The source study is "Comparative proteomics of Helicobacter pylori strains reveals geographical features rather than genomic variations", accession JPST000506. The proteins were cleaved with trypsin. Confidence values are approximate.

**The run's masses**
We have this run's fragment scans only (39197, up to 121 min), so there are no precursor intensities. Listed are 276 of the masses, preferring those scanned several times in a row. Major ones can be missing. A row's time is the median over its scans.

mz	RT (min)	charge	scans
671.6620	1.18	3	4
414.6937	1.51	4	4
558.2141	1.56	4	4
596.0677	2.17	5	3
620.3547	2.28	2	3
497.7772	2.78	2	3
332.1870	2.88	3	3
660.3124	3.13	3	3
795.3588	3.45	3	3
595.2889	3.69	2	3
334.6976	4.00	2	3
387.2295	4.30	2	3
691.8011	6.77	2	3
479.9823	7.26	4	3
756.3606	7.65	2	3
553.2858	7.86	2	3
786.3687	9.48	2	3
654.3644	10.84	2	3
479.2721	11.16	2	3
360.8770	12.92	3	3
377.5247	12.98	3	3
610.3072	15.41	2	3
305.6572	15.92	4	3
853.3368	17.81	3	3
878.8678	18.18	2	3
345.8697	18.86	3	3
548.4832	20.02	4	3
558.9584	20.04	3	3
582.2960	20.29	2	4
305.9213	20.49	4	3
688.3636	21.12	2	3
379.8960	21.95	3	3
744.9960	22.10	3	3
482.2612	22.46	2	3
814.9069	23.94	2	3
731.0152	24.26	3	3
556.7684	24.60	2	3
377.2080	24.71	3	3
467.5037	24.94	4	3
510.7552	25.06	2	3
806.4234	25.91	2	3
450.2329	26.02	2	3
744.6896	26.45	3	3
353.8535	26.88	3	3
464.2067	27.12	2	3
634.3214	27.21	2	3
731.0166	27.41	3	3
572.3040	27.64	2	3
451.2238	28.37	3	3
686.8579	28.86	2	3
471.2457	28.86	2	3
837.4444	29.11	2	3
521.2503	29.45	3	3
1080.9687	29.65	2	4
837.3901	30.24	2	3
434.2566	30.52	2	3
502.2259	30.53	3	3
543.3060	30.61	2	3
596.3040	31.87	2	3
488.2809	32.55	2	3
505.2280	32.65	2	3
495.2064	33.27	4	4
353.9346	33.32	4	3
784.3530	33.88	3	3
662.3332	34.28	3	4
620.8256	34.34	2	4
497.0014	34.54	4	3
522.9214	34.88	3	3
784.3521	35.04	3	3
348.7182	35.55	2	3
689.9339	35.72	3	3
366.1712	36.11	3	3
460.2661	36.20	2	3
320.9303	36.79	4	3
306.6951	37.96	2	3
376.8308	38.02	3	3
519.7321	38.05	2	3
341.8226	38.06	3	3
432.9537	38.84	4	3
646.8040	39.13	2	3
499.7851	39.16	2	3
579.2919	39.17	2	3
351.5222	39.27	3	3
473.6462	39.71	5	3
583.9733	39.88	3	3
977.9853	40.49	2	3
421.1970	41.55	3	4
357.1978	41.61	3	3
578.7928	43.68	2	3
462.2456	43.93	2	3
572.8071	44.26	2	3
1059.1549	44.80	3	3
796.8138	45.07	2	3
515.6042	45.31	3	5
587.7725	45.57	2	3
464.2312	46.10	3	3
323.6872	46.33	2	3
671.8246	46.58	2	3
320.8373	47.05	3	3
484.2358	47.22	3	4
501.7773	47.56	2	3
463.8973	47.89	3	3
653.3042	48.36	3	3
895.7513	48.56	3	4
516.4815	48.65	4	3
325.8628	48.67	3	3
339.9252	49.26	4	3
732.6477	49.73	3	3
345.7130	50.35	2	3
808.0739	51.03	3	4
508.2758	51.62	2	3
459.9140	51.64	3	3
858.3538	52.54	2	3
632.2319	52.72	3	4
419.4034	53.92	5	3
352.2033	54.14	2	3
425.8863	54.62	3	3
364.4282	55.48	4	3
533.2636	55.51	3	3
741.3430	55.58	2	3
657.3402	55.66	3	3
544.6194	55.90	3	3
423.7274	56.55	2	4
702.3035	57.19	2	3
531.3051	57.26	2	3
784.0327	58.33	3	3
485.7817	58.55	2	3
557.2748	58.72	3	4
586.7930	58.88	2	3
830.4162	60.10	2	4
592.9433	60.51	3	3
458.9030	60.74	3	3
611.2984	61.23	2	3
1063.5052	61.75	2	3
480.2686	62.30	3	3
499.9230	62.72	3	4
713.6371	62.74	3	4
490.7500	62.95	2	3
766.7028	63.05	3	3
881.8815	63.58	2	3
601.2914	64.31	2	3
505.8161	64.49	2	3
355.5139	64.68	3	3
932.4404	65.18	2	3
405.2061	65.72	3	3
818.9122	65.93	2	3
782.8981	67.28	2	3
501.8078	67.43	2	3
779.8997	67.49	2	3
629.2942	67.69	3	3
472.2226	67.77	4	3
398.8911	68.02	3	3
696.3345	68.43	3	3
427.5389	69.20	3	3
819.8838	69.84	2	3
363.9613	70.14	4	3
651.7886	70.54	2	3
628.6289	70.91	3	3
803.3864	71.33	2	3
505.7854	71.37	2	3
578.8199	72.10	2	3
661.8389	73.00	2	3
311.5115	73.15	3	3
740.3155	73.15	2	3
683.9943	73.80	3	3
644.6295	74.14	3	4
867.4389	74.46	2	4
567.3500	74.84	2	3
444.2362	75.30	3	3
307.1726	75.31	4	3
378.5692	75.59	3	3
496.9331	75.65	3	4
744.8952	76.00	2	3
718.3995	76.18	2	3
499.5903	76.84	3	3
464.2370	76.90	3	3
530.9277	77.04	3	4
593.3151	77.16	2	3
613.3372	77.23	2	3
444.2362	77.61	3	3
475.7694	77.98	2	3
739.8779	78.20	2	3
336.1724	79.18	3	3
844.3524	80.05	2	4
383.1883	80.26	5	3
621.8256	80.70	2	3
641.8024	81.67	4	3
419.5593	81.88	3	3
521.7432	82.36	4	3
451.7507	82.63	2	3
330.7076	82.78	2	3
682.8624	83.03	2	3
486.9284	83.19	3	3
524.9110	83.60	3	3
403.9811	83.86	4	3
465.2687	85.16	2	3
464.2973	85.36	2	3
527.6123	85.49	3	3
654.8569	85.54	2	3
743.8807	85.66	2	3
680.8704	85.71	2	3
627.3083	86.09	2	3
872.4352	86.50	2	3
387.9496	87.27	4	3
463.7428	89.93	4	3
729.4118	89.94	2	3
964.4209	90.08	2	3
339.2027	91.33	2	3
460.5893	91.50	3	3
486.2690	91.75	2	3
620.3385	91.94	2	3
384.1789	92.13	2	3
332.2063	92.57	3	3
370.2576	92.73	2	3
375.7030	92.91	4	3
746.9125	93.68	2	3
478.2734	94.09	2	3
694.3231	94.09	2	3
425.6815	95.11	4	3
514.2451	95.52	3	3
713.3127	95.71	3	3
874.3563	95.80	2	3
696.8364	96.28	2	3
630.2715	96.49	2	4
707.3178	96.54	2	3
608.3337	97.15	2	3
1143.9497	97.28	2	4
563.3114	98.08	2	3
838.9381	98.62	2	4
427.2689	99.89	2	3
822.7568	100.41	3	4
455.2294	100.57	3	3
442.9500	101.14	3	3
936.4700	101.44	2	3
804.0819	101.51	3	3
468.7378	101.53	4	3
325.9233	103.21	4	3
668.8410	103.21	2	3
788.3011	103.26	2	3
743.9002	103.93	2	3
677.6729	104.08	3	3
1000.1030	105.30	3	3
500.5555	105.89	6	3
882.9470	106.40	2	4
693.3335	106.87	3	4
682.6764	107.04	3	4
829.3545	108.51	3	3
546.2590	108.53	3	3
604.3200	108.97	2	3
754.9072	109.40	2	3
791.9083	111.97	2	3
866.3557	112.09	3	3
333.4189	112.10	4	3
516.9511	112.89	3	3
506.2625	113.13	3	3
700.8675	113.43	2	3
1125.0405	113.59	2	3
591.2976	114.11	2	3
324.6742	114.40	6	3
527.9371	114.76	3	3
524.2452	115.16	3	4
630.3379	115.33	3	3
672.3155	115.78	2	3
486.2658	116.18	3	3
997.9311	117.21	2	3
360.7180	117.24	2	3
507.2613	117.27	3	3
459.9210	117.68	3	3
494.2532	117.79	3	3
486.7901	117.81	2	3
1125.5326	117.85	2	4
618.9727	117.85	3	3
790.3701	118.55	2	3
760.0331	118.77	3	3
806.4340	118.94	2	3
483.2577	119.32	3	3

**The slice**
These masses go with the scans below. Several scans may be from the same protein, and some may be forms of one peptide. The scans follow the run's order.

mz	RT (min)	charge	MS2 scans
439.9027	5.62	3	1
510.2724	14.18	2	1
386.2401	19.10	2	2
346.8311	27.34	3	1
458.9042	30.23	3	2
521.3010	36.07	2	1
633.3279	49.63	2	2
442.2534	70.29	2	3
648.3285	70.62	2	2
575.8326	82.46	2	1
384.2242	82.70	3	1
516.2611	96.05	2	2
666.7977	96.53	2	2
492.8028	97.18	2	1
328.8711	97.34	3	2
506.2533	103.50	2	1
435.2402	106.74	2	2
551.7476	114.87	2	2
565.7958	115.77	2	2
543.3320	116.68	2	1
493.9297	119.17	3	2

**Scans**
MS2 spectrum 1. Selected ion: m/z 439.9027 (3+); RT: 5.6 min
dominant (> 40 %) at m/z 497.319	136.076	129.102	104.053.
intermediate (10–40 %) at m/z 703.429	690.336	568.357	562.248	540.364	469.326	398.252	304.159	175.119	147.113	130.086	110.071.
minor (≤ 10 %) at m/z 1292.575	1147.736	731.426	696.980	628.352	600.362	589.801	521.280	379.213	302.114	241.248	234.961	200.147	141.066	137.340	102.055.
Fragment assignments: 175.12 y1, 304.16 y2, 562.25 y4, 690.34 y5, 398.25 b3, 497.32 b4, 628.35 b5, 469.33 a4, 600.36 a5, 102.06 imm(E), 104.05 imm(M)
Proposed peptide: [+57.0215]-RLAVMKEEER - 60%; or something else - 40%

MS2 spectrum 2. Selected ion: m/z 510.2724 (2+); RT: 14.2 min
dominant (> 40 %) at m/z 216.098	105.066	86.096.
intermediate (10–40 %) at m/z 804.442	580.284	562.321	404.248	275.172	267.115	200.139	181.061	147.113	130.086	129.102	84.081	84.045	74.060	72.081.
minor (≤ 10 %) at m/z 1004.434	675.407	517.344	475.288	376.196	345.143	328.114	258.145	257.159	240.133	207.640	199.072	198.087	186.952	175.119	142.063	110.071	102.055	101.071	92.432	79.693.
Fragment assignments: 147.11 y1, 275.17 y2, 475.29 y4, 562.32 y5, 675.41 y6, 804.44 y7, 216.10 b2, 345.14 b3, 129.10 y1-H2O, 130.09 y1-NH3, 257.16 y2-H2O, 258.15 y2-NH3, 198.09 b2-H2O, 199.07 b2-NH3, 328.11 b3-NH3, 84.05 imm(E-H2O), 84.08 imm(K-NH3), 86.10 imm(L/I), 101.07 imm(Q), 102.06 imm(E)
Proposed peptide: SQELSSIQK - 99%

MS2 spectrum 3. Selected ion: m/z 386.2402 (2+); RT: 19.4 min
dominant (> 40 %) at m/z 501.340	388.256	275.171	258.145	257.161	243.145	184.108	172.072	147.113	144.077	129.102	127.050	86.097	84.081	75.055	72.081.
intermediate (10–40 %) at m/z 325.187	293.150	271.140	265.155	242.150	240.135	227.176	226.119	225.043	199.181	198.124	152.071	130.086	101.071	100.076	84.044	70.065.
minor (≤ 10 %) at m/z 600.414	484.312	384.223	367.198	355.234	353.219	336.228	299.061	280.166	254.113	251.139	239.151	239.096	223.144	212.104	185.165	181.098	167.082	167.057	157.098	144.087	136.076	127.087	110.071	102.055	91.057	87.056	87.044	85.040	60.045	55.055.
Fragment assignments: 147.11 y1, 275.17 y2, 388.26 y3, 280.17 y5²⁺, 384.22 b4, 129.10 y1-H2O, 130.09 y1-NH3, 257.16 y2-H2O, 258.15 y2-NH3, 367.20 b4-NH3, 185.17 a2, 72.08 imm(V), 84.04 imm(Q-NH3), 84.08 imm(K-NH3), 86.10 imm(L/I), 87.06 imm(N), 101.07 imm(Q)
Proposed peptide: VLGNIQK - 60%; or something else - 40%

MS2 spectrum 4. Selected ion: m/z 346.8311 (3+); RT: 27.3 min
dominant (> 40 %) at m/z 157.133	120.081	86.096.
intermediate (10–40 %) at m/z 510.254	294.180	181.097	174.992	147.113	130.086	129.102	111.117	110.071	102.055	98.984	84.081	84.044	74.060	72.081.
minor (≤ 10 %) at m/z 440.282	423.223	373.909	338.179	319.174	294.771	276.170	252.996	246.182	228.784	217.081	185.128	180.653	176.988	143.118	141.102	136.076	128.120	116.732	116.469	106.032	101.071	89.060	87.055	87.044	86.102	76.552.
Fragment assignments: no assignments
Proposed peptide: unassigned

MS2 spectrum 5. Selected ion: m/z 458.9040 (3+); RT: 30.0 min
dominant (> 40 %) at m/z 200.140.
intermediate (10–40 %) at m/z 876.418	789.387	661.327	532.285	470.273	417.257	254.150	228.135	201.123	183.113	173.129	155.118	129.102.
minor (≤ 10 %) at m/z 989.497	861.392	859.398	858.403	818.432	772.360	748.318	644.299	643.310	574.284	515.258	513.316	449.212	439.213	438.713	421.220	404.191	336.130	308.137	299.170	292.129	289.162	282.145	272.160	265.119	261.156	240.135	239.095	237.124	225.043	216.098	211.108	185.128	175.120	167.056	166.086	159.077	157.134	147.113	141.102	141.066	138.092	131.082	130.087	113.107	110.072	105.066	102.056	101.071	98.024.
Fragment assignments: 147.11 y1, 261.16 y2, 131.08 y2²⁺, 417.26 y3, 532.29 y4, 661.33 y5, 789.39 y6, 876.42 y7, 438.71 y7²⁺, 989.50 y8, 574.28 y10²⁺, 228.14 b2, 299.17 b3, 129.10 y1-H2O, 130.09 y1-NH3, 515.26 y4-NH3, 644.30 y5-NH3, 772.36 y6-NH3, 858.40 y7-H2O, 859.40 y7-NH3, 211.11 b2-NH3, 282.15 b3-NH3, 200.14 a2, 141.07 internal AS-H2O, 157.13 internal LA-CO, 159.08 internal AS, 173.13 internal SL-CO, 183.11 internal SL-H2O, 185.13 internal LA, 201.12 internal SL, 216.10 internal SQ, 254.15 internal LAS-H2O, 272.16 internal LAS, 101.07 imm(Q), 102.06 imm(E)
Proposed peptide: NLASLSQEDRNK - 99%

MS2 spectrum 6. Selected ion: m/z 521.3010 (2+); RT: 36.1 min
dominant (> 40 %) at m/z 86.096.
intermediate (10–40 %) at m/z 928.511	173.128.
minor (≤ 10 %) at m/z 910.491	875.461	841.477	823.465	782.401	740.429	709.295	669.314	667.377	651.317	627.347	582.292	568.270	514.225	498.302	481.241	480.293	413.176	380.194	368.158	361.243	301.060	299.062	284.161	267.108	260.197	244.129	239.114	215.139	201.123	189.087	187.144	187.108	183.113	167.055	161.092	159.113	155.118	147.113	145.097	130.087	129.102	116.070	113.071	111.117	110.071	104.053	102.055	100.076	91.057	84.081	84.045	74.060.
Fragment assignments: 147.11 y1, 260.20 y2, 361.24 y3, 498.30 y4, 627.35 y5, 740.43 y6, 841.48 y7, 928.51 y8, 201.12 b2, 782.40 b7, 129.10 y1-H2O, 130.09 y1-NH3, 480.29 y4-H2O, 823.47 y7-H2O, 910.49 y8-H2O, 183.11 b2-H2O, 284.16 b3-H2O, 173.13 a2, 161.09 internal ST-CO, 187.14 internal TL-CO, 189.09 internal ST, 215.14 internal TL, 239.11 internal HT, 267.11 internal EH, 368.16 internal EHT, 380.19 internal LEH, 481.24 internal TLEH, 74.06 imm(T), 84.05 imm(E-H2O), 84.08 imm(K-NH3), 86.10 imm(L/I), 102.06 imm(E), 110.07 imm(H)
Proposed peptide: ISTLEHTLK - 99%

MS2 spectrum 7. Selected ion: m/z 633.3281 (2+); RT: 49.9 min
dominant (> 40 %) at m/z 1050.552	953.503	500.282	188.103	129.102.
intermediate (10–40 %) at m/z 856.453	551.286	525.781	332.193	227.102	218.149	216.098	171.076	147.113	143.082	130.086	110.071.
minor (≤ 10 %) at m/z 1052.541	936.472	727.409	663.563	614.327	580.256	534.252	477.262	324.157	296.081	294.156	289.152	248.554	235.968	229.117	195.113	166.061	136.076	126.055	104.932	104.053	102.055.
Fragment assignments: 147.11 y1, 218.15 y2, 332.19 y3, 500.28 y5, 614.33 y6, 727.41 y7, 856.45 y8, 953.50 y9, 477.26 y9²⁺, 1050.55 y10, 525.78 y10²⁺, 216.10 b2, 129.10 y1-H2O, 130.09 y1-NH3, 936.47 y9-NH3, 188.10 a2, 195.11 internal PP, 227.10 internal PE, 324.16 internal PPE, 551.29 internal PPELN, 102.06 imm(E)
Proposed peptide: NTPPELNPANAK - 99%

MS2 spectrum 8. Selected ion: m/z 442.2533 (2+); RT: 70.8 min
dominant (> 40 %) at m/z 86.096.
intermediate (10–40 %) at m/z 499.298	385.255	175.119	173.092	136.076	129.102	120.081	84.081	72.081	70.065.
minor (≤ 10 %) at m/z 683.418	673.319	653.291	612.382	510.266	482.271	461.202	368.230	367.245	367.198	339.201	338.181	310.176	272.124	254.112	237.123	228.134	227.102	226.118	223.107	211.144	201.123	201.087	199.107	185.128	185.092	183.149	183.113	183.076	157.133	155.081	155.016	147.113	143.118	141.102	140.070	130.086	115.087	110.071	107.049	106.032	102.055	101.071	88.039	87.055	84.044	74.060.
Fragment assignments: 175.12 y1, 385.26 y3, 499.30 y4, 612.38 y5, 683.42 y6, 201.09 b2, 272.12 b3, 367.25 y3-H2O, 368.23 y3-NH3, 482.27 y4-NH3, 183.08 b2-H2O, 254.11 b3-H2O, 367.20 b4-H2O, 102.06 a1, 173.09 a2, 157.13 internal AL-CO, 183.15 internal PL-CO, 185.13 internal AL, 211.14 internal PL, 228.13 internal LN, 70.07 imm(P), 84.04 imm(E-H2O), 86.10 imm(L/I), 87.06 imm(N)
Proposed peptide: EAALNPLR - 99%

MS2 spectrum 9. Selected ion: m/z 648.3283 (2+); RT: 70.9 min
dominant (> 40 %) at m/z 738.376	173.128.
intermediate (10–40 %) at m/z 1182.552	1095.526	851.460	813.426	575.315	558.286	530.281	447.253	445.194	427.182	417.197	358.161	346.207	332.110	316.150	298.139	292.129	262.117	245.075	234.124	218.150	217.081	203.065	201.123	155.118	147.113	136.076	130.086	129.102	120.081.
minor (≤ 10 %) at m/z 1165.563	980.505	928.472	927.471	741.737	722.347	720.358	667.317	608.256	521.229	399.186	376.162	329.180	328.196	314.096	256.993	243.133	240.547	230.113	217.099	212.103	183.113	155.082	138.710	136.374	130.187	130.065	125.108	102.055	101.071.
Fragment assignments: 147.11 y1, 218.15 y2, 346.21 y3, 447.25 y4, 575.32 y5, 738.38 y6, 851.46 y7, 980.51 y8, 1095.53 y9, 1182.55 y10, 201.12 b2, 316.15 b3, 445.19 b4, 129.10 y1-H2O, 130.09 y1-NH3, 328.20 y3-H2O, 329.18 y3-NH3, 183.11 b2-H2O, 298.14 b3-H2O, 427.18 b4-H2O, 173.13 a2, 417.20 a4, 203.07 internal SD, 212.10 internal QT-H2O, 217.08 internal DE-CO, 230.11 internal QT, 243.13 internal EI, 245.08 internal DE, 292.13 internal YQ, 314.10 internal SDE-H2O, 332.11 internal SDE, 358.16 internal DEI, 101.07 imm(Q), 102.06 imm(E), 136.08 imm(Y)
Proposed peptide: LSDEIYQTQAK - 99%

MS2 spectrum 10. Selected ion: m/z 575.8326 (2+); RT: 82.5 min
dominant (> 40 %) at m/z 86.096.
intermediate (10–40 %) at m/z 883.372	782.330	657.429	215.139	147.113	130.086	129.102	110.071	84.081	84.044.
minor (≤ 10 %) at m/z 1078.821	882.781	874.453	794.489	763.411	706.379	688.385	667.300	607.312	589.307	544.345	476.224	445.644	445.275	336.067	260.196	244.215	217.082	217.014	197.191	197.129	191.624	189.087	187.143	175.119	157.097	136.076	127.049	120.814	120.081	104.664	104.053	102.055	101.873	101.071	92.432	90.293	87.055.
Fragment assignments: 147.11 y1, 260.20 y2, 445.28 y4, 544.35 y5, 657.43 y6, 794.49 y7, 607.31 b5, 706.38 b6, 763.41 b7, 129.10 y1-H2O, 130.09 y1-NH3, 476.22 b4-H2O, 589.31 b5-H2O, 688.39 b6-H2O, 874.45 b8-NH3, 102.06 a1, 215.14 a2, 157.10 internal VG, 84.04 imm(E-H2O), 84.08 imm(K-NH3), 86.10 imm(L/I), 87.06 imm(N), 101.07 imm(Q), 110.07 imm(H)
Proposed peptide: ELNHLVGQIK - 99%

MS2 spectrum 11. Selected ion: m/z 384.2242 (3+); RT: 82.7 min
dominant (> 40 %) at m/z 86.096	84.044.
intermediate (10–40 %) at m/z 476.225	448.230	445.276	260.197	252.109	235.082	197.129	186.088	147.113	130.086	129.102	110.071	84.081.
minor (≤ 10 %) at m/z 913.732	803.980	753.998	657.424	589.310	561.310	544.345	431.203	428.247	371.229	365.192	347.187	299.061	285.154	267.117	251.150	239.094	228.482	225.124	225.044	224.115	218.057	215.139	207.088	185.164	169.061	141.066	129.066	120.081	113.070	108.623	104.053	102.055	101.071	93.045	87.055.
The same neutral mass as scan 10, in a different charge state and at about the same time. Recurring here: scan 10's y1, y2, y4, y5 and y6.
Fragment assignments: 147.11 y1, 260.20 y2, 445.28 y4, 544.35 y5, 657.42 y6, 129.10 y1-H2O, 130.09 y1-NH3, 371.23 y3-NH3, 428.25 y4-NH3, 225.12 b2-H2O, 476.23 b4-H2O, 589.31 b5-H2O, 102.06 a1, 215.14 a2, 186.09 internal GQ, 224.12 internal NH-CO, 251.15 internal HL, 252.11 internal NH, 285.15 internal VGQ, 365.19 internal LNH, 84.04 imm(E-H2O), 84.08 imm(K-NH3), 86.10 imm(L/I), 87.06 imm(N), 101.07 imm(Q), 110.07 imm(H)
Proposed peptide: ELNHLVGQIK - 99%

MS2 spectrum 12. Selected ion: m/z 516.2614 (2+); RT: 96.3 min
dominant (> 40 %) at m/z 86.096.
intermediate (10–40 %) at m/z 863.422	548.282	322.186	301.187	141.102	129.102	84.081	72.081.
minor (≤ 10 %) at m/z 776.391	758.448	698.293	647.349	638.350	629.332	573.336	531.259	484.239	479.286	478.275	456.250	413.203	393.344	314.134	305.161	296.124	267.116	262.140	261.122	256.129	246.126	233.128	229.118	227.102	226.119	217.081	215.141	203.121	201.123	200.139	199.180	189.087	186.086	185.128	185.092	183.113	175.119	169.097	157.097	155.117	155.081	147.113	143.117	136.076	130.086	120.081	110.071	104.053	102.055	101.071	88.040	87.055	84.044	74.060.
Fragment assignments: 175.12 y1, 322.19 y2, 548.28 y4, 647.35 y5, 776.39 y6, 863.42 y7, 169.10 b2, 256.13 b3, 484.24 b5, 305.16 y2-NH3, 531.26 y4-NH3, 141.10 a2, 296.12 internal PSE-H2O, 314.13 internal PSE, 413.20 internal PSEV, 72.08 imm(V), 84.04 imm(E-H2O), 102.06 imm(E), 120.08 imm(F)
Proposed peptide: APSEVPEFR - 99%

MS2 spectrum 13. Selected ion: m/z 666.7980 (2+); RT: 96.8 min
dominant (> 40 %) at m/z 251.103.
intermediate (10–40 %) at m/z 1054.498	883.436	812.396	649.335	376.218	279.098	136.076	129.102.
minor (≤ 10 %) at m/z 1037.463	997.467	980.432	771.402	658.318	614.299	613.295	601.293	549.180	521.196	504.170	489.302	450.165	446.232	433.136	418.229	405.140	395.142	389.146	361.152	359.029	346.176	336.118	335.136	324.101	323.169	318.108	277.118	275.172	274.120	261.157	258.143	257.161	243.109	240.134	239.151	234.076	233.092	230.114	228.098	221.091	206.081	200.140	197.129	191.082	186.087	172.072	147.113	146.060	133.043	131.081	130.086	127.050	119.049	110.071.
Fragment assignments: 147.11 y1, 275.17 y2, 376.22 y3, 489.30 y4, 649.34 y5, 812.40 y6, 883.44 y7, 997.47 y8, 1054.50 y9, 279.10 b2, 336.12 b3, 450.17 b4, 521.20 b5, 129.10 y1-H2O, 130.09 y1-NH3, 257.16 y2-H2O, 258.14 y2-NH3, 1037.46 y9-NH3, 318.11 b3-H2O, 433.14 b4-NH3, 504.17 b5-NH3, 251.10 a2, 172.07 internal GN, 186.09 internal NA, 221.09 internal YG, 230.11 internal TQ, 243.11 internal GNA, 274.12 internal C[+57.0215]I, 324.10 internal YC[+57.0215], 335.14 internal YGN, 133.04 imm(C(cam)), 136.08 imm(Y)
Proposed peptide: DYGNAYC[+57.0215]ITQK - 99%

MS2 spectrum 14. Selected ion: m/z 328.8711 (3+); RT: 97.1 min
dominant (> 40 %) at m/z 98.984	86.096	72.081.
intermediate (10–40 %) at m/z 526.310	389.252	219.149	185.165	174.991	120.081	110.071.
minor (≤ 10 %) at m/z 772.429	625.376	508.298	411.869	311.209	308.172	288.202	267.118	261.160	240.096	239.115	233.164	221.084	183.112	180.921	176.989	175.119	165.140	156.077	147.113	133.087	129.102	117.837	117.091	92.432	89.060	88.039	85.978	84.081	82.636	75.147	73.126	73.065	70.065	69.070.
Fragment assignments: 175.12 y1, 288.20 y2, 389.25 y3, 526.31 y4, 625.38 y5, 508.30 y4-H2O, 185.17 a2, 233.16 internal IF-CO, 239.12 internal HT, 261.16 internal IF, 72.08 imm(V), 86.10 imm(L/I), 110.07 imm(H), 120.08 imm(F)
Proposed peptide: VIFVHTLR - 98%

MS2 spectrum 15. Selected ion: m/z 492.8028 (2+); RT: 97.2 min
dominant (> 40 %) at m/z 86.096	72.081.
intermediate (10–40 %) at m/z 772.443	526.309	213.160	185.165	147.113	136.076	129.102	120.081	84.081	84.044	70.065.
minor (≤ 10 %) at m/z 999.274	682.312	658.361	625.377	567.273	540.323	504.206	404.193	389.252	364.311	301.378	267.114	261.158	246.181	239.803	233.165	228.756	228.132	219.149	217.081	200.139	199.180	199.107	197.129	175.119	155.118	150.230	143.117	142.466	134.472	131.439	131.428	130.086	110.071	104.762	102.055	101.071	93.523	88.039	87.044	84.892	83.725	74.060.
Same neutral mass as scan 14, in a different charge state and at about the same time. Recurring here: that scan's y1, y3, y4 and y5.
Fragment assignments: 175.12 y1, 389.25 y3, 526.31 y4, 625.38 y5, 772.44 y6, 213.16 b2, 185.17 a2, 233.17 internal IF-CO, 261.16 internal IF, 72.08 imm(V), 74.06 imm(T), 86.10 imm(L/I), 110.07 imm(H), 120.08 imm(F)
Proposed peptide: VIFVHTLR - 95%

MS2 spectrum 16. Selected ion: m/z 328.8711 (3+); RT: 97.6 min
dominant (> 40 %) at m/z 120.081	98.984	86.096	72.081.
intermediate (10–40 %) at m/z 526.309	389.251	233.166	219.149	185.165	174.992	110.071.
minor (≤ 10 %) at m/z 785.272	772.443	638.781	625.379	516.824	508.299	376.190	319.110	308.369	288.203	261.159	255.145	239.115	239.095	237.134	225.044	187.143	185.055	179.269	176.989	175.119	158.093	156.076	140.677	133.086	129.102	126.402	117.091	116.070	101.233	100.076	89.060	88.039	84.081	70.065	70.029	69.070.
Same precursor as scan 14. The peaks in common include that scan's y1, y2, y3, y4 and y5.
Fragment assignments: 175.12 y1, 288.20 y2, 389.25 y3, 526.31 y4, 625.38 y5, 772.44 y6, 158.09 y1-NH3, 508.30 y4-H2O, 255.15 y4-NH3²⁺, 185.17 a2, 233.17 internal IF-CO, 237.13 internal VH, 239.12 internal HT, 261.16 internal IF, 72.08 imm(V), 86.10 imm(L/I), 110.07 imm(H), 120.08 imm(F)
Proposed peptide: VIFVHTLR - 99%

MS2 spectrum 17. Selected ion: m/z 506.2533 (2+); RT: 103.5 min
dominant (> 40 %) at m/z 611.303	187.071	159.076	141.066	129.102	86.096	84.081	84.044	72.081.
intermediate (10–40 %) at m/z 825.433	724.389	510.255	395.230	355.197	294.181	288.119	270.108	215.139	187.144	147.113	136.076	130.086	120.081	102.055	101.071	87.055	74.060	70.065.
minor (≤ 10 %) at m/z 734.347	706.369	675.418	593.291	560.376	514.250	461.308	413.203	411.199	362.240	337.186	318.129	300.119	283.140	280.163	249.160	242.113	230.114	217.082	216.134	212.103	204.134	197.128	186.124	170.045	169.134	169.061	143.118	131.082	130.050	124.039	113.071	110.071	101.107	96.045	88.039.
Fragment assignments: 147.11 y1, 294.18 y2, 395.23 y3, 510.26 y4, 611.30 y5, 724.39 y6, 825.43 y7, 187.07 b2, 288.12 b3, 129.10 y1-H2O, 130.09 y1-NH3, 593.29 y5-H2O, 169.06 b2-H2O, 270.11 b3-H2O, 159.08 a2, 187.14 internal TL-CO, 197.13 internal TL-H2O, 215.14 internal TL, 217.08 internal TD, 300.12 internal TDT-H2O, 318.13 internal TDT, 74.06 imm(T), 84.04 imm(E-H2O), 84.08 imm(K-NH3), 86.10 imm(L/I), 88.04 imm(D), 101.11 imm(K), 102.06 imm(E), 120.08 imm(F)
Proposed peptide: GETLTDTFK - 99%

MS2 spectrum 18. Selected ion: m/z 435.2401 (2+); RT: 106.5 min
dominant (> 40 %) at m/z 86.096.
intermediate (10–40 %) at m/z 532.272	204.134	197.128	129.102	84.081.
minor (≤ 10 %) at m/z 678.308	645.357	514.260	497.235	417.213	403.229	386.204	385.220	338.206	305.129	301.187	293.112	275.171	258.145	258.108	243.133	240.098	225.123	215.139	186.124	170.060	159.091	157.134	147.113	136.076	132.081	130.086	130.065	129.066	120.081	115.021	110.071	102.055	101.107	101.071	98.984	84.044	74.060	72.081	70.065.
Fragment assignments: 147.11 y1, 204.13 y2, 275.17 y3, 403.23 y4, 532.27 y5, 645.36 y6, 225.12 b2, 338.21 b3, 129.10 y1-H2O, 130.09 y1-NH3, 186.12 y2-H2O, 258.15 y3-NH3, 385.22 y4-H2O, 386.20 y4-NH3, 514.26 y5-H2O, 84.04 a1, 197.13 a2, 129.07 internal AG, 215.14 internal LE-CO, 240.10 internal EQ-H2O, 243.13 internal LE, 258.11 internal EQ, 84.08 imm(K-NH3), 86.10 imm(L/I), 101.07 imm(Q), 101.11 imm(K), 102.06 imm(E)
Proposed peptide: [-17.0265]-QLLEQAGK - 99%

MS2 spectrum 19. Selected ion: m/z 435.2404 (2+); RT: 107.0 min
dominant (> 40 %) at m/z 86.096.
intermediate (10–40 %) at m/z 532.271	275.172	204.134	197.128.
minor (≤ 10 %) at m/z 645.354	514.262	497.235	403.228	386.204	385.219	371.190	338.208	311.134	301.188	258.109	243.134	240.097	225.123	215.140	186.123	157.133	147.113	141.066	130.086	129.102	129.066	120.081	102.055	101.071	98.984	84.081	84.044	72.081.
The same precursor as scan 18. Shared peaks include scan 18's b2, b3, y1, y2, y3, y4, y5 and y6.
Fragment assignments: 147.11 y1, 204.13 y2, 275.17 y3, 403.23 y4, 532.27 y5, 645.35 y6, 225.12 b2, 338.21 b3, 129.10 y1-H2O, 130.09 y1-NH3, 186.12 y2-H2O, 385.22 y4-H2O, 386.20 y4-NH3, 514.26 y5-H2O, 84.04 a1, 197.13 a2, 129.07 internal AG, 215.14 internal LE-CO, 240.10 internal EQ-H2O, 243.13 internal LE, 258.11 internal EQ, 371.19 internal LEQ, 84.08 imm(K-NH3), 86.10 imm(L/I), 101.07 imm(Q), 102.06 imm(E)
Proposed peptide: [-17.0265]-QLLEQAGK - 99%

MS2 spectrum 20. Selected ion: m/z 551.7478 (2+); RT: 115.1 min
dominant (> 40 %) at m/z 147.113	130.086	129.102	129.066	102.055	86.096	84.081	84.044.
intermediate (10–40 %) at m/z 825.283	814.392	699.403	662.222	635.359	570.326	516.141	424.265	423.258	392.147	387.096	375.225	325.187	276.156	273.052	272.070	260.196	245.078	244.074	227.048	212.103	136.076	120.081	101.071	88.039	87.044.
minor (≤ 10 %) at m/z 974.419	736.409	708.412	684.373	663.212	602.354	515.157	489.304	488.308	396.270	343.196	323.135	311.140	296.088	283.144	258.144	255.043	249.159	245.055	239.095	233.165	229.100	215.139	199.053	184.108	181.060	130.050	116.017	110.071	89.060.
Fragment assignments: 147.11 y1, 260.20 y2, 423.26 y3, 570.33 y4, 814.39 y6, 974.42 y7, 129.10 y1-H2O, 130.09 y1-NH3, 272.07 b2-NH3, 387.10 b3-NH3, 515.16 b4-H2O, 516.14 b4-NH3, 662.22 b5-H2O, 663.21 b5-NH3, 825.28 b6-H2O, 101.07 a1, 84.04 imm(E-H2O), 84.08 imm(K-NH3), 86.10 imm(L/I), 88.04 imm(D), 102.06 imm(E), 120.08 imm(F), 136.08 imm(Y)
Proposed peptide: QC[+57.0215]DEFYIK - 99%

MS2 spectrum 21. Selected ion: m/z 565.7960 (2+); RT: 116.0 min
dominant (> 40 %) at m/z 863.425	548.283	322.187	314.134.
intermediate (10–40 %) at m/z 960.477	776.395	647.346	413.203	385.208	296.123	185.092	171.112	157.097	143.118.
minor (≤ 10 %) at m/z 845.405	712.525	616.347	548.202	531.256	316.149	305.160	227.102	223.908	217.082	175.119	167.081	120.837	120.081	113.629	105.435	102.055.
Against scan 12, the neutral mass is about 99.07 Da heavier. Recurring here: that scan's y1, y2, y4, y5, y6 and y7.
Fragment assignments: 175.12 y1, 322.19 y2, 548.28 y4, 647.35 y5, 776.40 y6, 863.43 y7, 960.48 y8, 171.11 b2, 305.16 y2-NH3, 531.26 y4-NH3, 143.12 a2, 157.10 internal PS-CO, 167.08 internal PS-H2O, 185.09 internal PS, 217.08 internal SE, 227.10 internal PE, 296.12 internal PSE-H2O, 314.13 internal PSE, 316.15 internal SEV, 413.20 internal PSEV, 102.06 imm(E), 120.08 imm(F)
Proposed peptide: VAPSEVPEFR - 99%

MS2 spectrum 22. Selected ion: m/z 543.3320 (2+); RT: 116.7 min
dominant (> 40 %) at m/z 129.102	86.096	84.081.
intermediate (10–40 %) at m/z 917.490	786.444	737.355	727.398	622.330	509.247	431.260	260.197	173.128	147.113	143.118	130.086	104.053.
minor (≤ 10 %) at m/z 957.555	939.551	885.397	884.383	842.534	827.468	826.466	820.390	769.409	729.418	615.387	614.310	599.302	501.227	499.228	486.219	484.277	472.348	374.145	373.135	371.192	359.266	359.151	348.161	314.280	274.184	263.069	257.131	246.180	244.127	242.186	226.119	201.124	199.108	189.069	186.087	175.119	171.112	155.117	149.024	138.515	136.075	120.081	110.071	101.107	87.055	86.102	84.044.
Fragment assignments: 147.11 y1, 260.20 y2, 359.27 y3, 472.35 y4, 842.53 y8, 957.56 y9, 244.13 b2, 359.15 b3, 501.23 b5, 614.31 b6, 727.40 b7, 826.47 b8, 939.55 b9, 129.10 y1-H2O, 130.09 y1-NH3, 242.19 y2-H2O, 226.12 b2-H2O, 101.11 a1, 371.19 internal DAAI, 373.14 internal DDAA, 84.08 imm(K-NH3), 86.10 imm(L/I)
Proposed peptide: KDDAAILVLK - 99%

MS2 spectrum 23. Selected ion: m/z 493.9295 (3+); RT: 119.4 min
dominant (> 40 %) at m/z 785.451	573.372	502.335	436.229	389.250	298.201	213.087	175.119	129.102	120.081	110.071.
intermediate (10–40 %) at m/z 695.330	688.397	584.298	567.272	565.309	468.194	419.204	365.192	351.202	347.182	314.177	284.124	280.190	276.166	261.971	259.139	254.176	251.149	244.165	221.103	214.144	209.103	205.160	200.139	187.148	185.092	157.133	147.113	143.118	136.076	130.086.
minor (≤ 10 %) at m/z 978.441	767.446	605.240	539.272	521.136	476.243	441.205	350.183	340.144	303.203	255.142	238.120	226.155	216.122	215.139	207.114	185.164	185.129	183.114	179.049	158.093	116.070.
Fragment assignments: 175.12 y1, 276.17 y2, 389.25 y3, 502.34 y4, 573.37 y5, 688.40 y6, 785.45 y7, 365.19 b3, 436.23 b4, 567.27 b5, 695.33 b6, 978.44 b9, 158.09 y1-NH3, 259.14 y2-NH3, 767.45 y7-H2O, 347.18 b3-H2O, 419.20 b4-NH3, 200.14 a2, 539.27 a5, 157.13 internal AI-CO, 185.09 internal PD-CO, 185.13 internal AI, 209.10 internal HA, 213.09 internal PD, 215.14 internal IT, 251.15 internal IH, 284.12 internal PDA, 340.14 internal HAM, 110.07 imm(H)
Proposed peptide: NIHAMQPDAIITR - 99%

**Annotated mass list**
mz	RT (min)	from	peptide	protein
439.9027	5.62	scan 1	[+57.0215]-RLAVMKEEER (uncertain)	DUF1104 domain-containing protein (A0A4Y4XED7), if the peptide is right
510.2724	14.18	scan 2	SQELSSIQK	Mechanosensitive ion channel family protein (A0A1Q9JBC8)
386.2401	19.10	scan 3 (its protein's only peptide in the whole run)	VLGNIQK (uncertain)	Uncharacterized protein (A0AAE7PGY6), if the peptide is right (rests on one peptide)
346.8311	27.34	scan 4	not assigned	-
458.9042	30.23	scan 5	NLASLSQEDRNK	DUF1104 domain-containing protein (A0A4Y4XED7)
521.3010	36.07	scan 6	ISTLEHTLK	Mechanosensitive ion channel family protein (A0A1Q9JBC8)
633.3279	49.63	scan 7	NTPPELNPANAK	Beta-lactamase (A0AAE7P6S6)
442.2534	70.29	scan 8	EAALNPLR	cagAlpha
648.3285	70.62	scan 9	LSDEIYQTQAK	Mechanosensitive ion channel family protein (A0A1Q9JBC8)
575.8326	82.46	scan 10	ELNHLVGQIK	Dentin sialophosphopreproprotein (A0A7K1NZ44)
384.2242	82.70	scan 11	ELNHLVGQIK	Dentin sialophosphopreproprotein (A0A7K1NZ44)
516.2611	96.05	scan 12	APSEVPEFR	DUF1104 domain-containing protein (A0A4Y4XED7)
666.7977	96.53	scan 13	DYGNAYC[+57.0215]ITQK	pyrB
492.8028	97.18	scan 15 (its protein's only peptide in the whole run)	VIFVHTLR	dppB (rests on one peptide)
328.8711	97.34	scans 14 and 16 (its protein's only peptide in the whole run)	VIFVHTLR	dppB (rests on one peptide)
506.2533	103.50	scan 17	GETLTDTFK	pyrB
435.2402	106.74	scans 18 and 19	[-17.0265]-QLLEQAGK	DUF1104 domain-containing protein (A0A4Y4XED7)
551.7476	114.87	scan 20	QC[+57.0215]DEFYIK	cagAlpha
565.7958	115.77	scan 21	VAPSEVPEFR	DUF1104 domain-containing protein (A0A4Y4XED7)
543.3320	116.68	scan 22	KDDAAILVLK	Cytochrome C biogenesis protein (A0A7K1P1I0)
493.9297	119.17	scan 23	NIHAMQPDAIITR	pyrB

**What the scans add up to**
- Scans 2, 6 and 9: 3 peptides of Mechanosensitive ion channel family protein (BIZ48_00830, A0A1Q9JBC8). These scans cover residues 20-28, 82-90 and 178-188 of its 523 residues.
- Scans 5, 12, 18, 19 and 21: 4 peptides of DUF1104 domain-containing protein (B0X64_10070, A0A4Y4XED7). These scans cover residues 31-48 and 77-88 of its 143 residues. Scan 1 may belong here too.
- Scans 8 and 20: 2 peptides of CagAlpha protein (cagAlpha, E0WJE5). These scans cover residues 22-29 and 321-328 of its 330 residues.
- Scans 13, 17 and 23: 3 peptides of Aspartate carbamoyltransferase (pyrB, A0ABD7CBD4). These scans cover residues 88-109 and 239-249 of its 307 residues.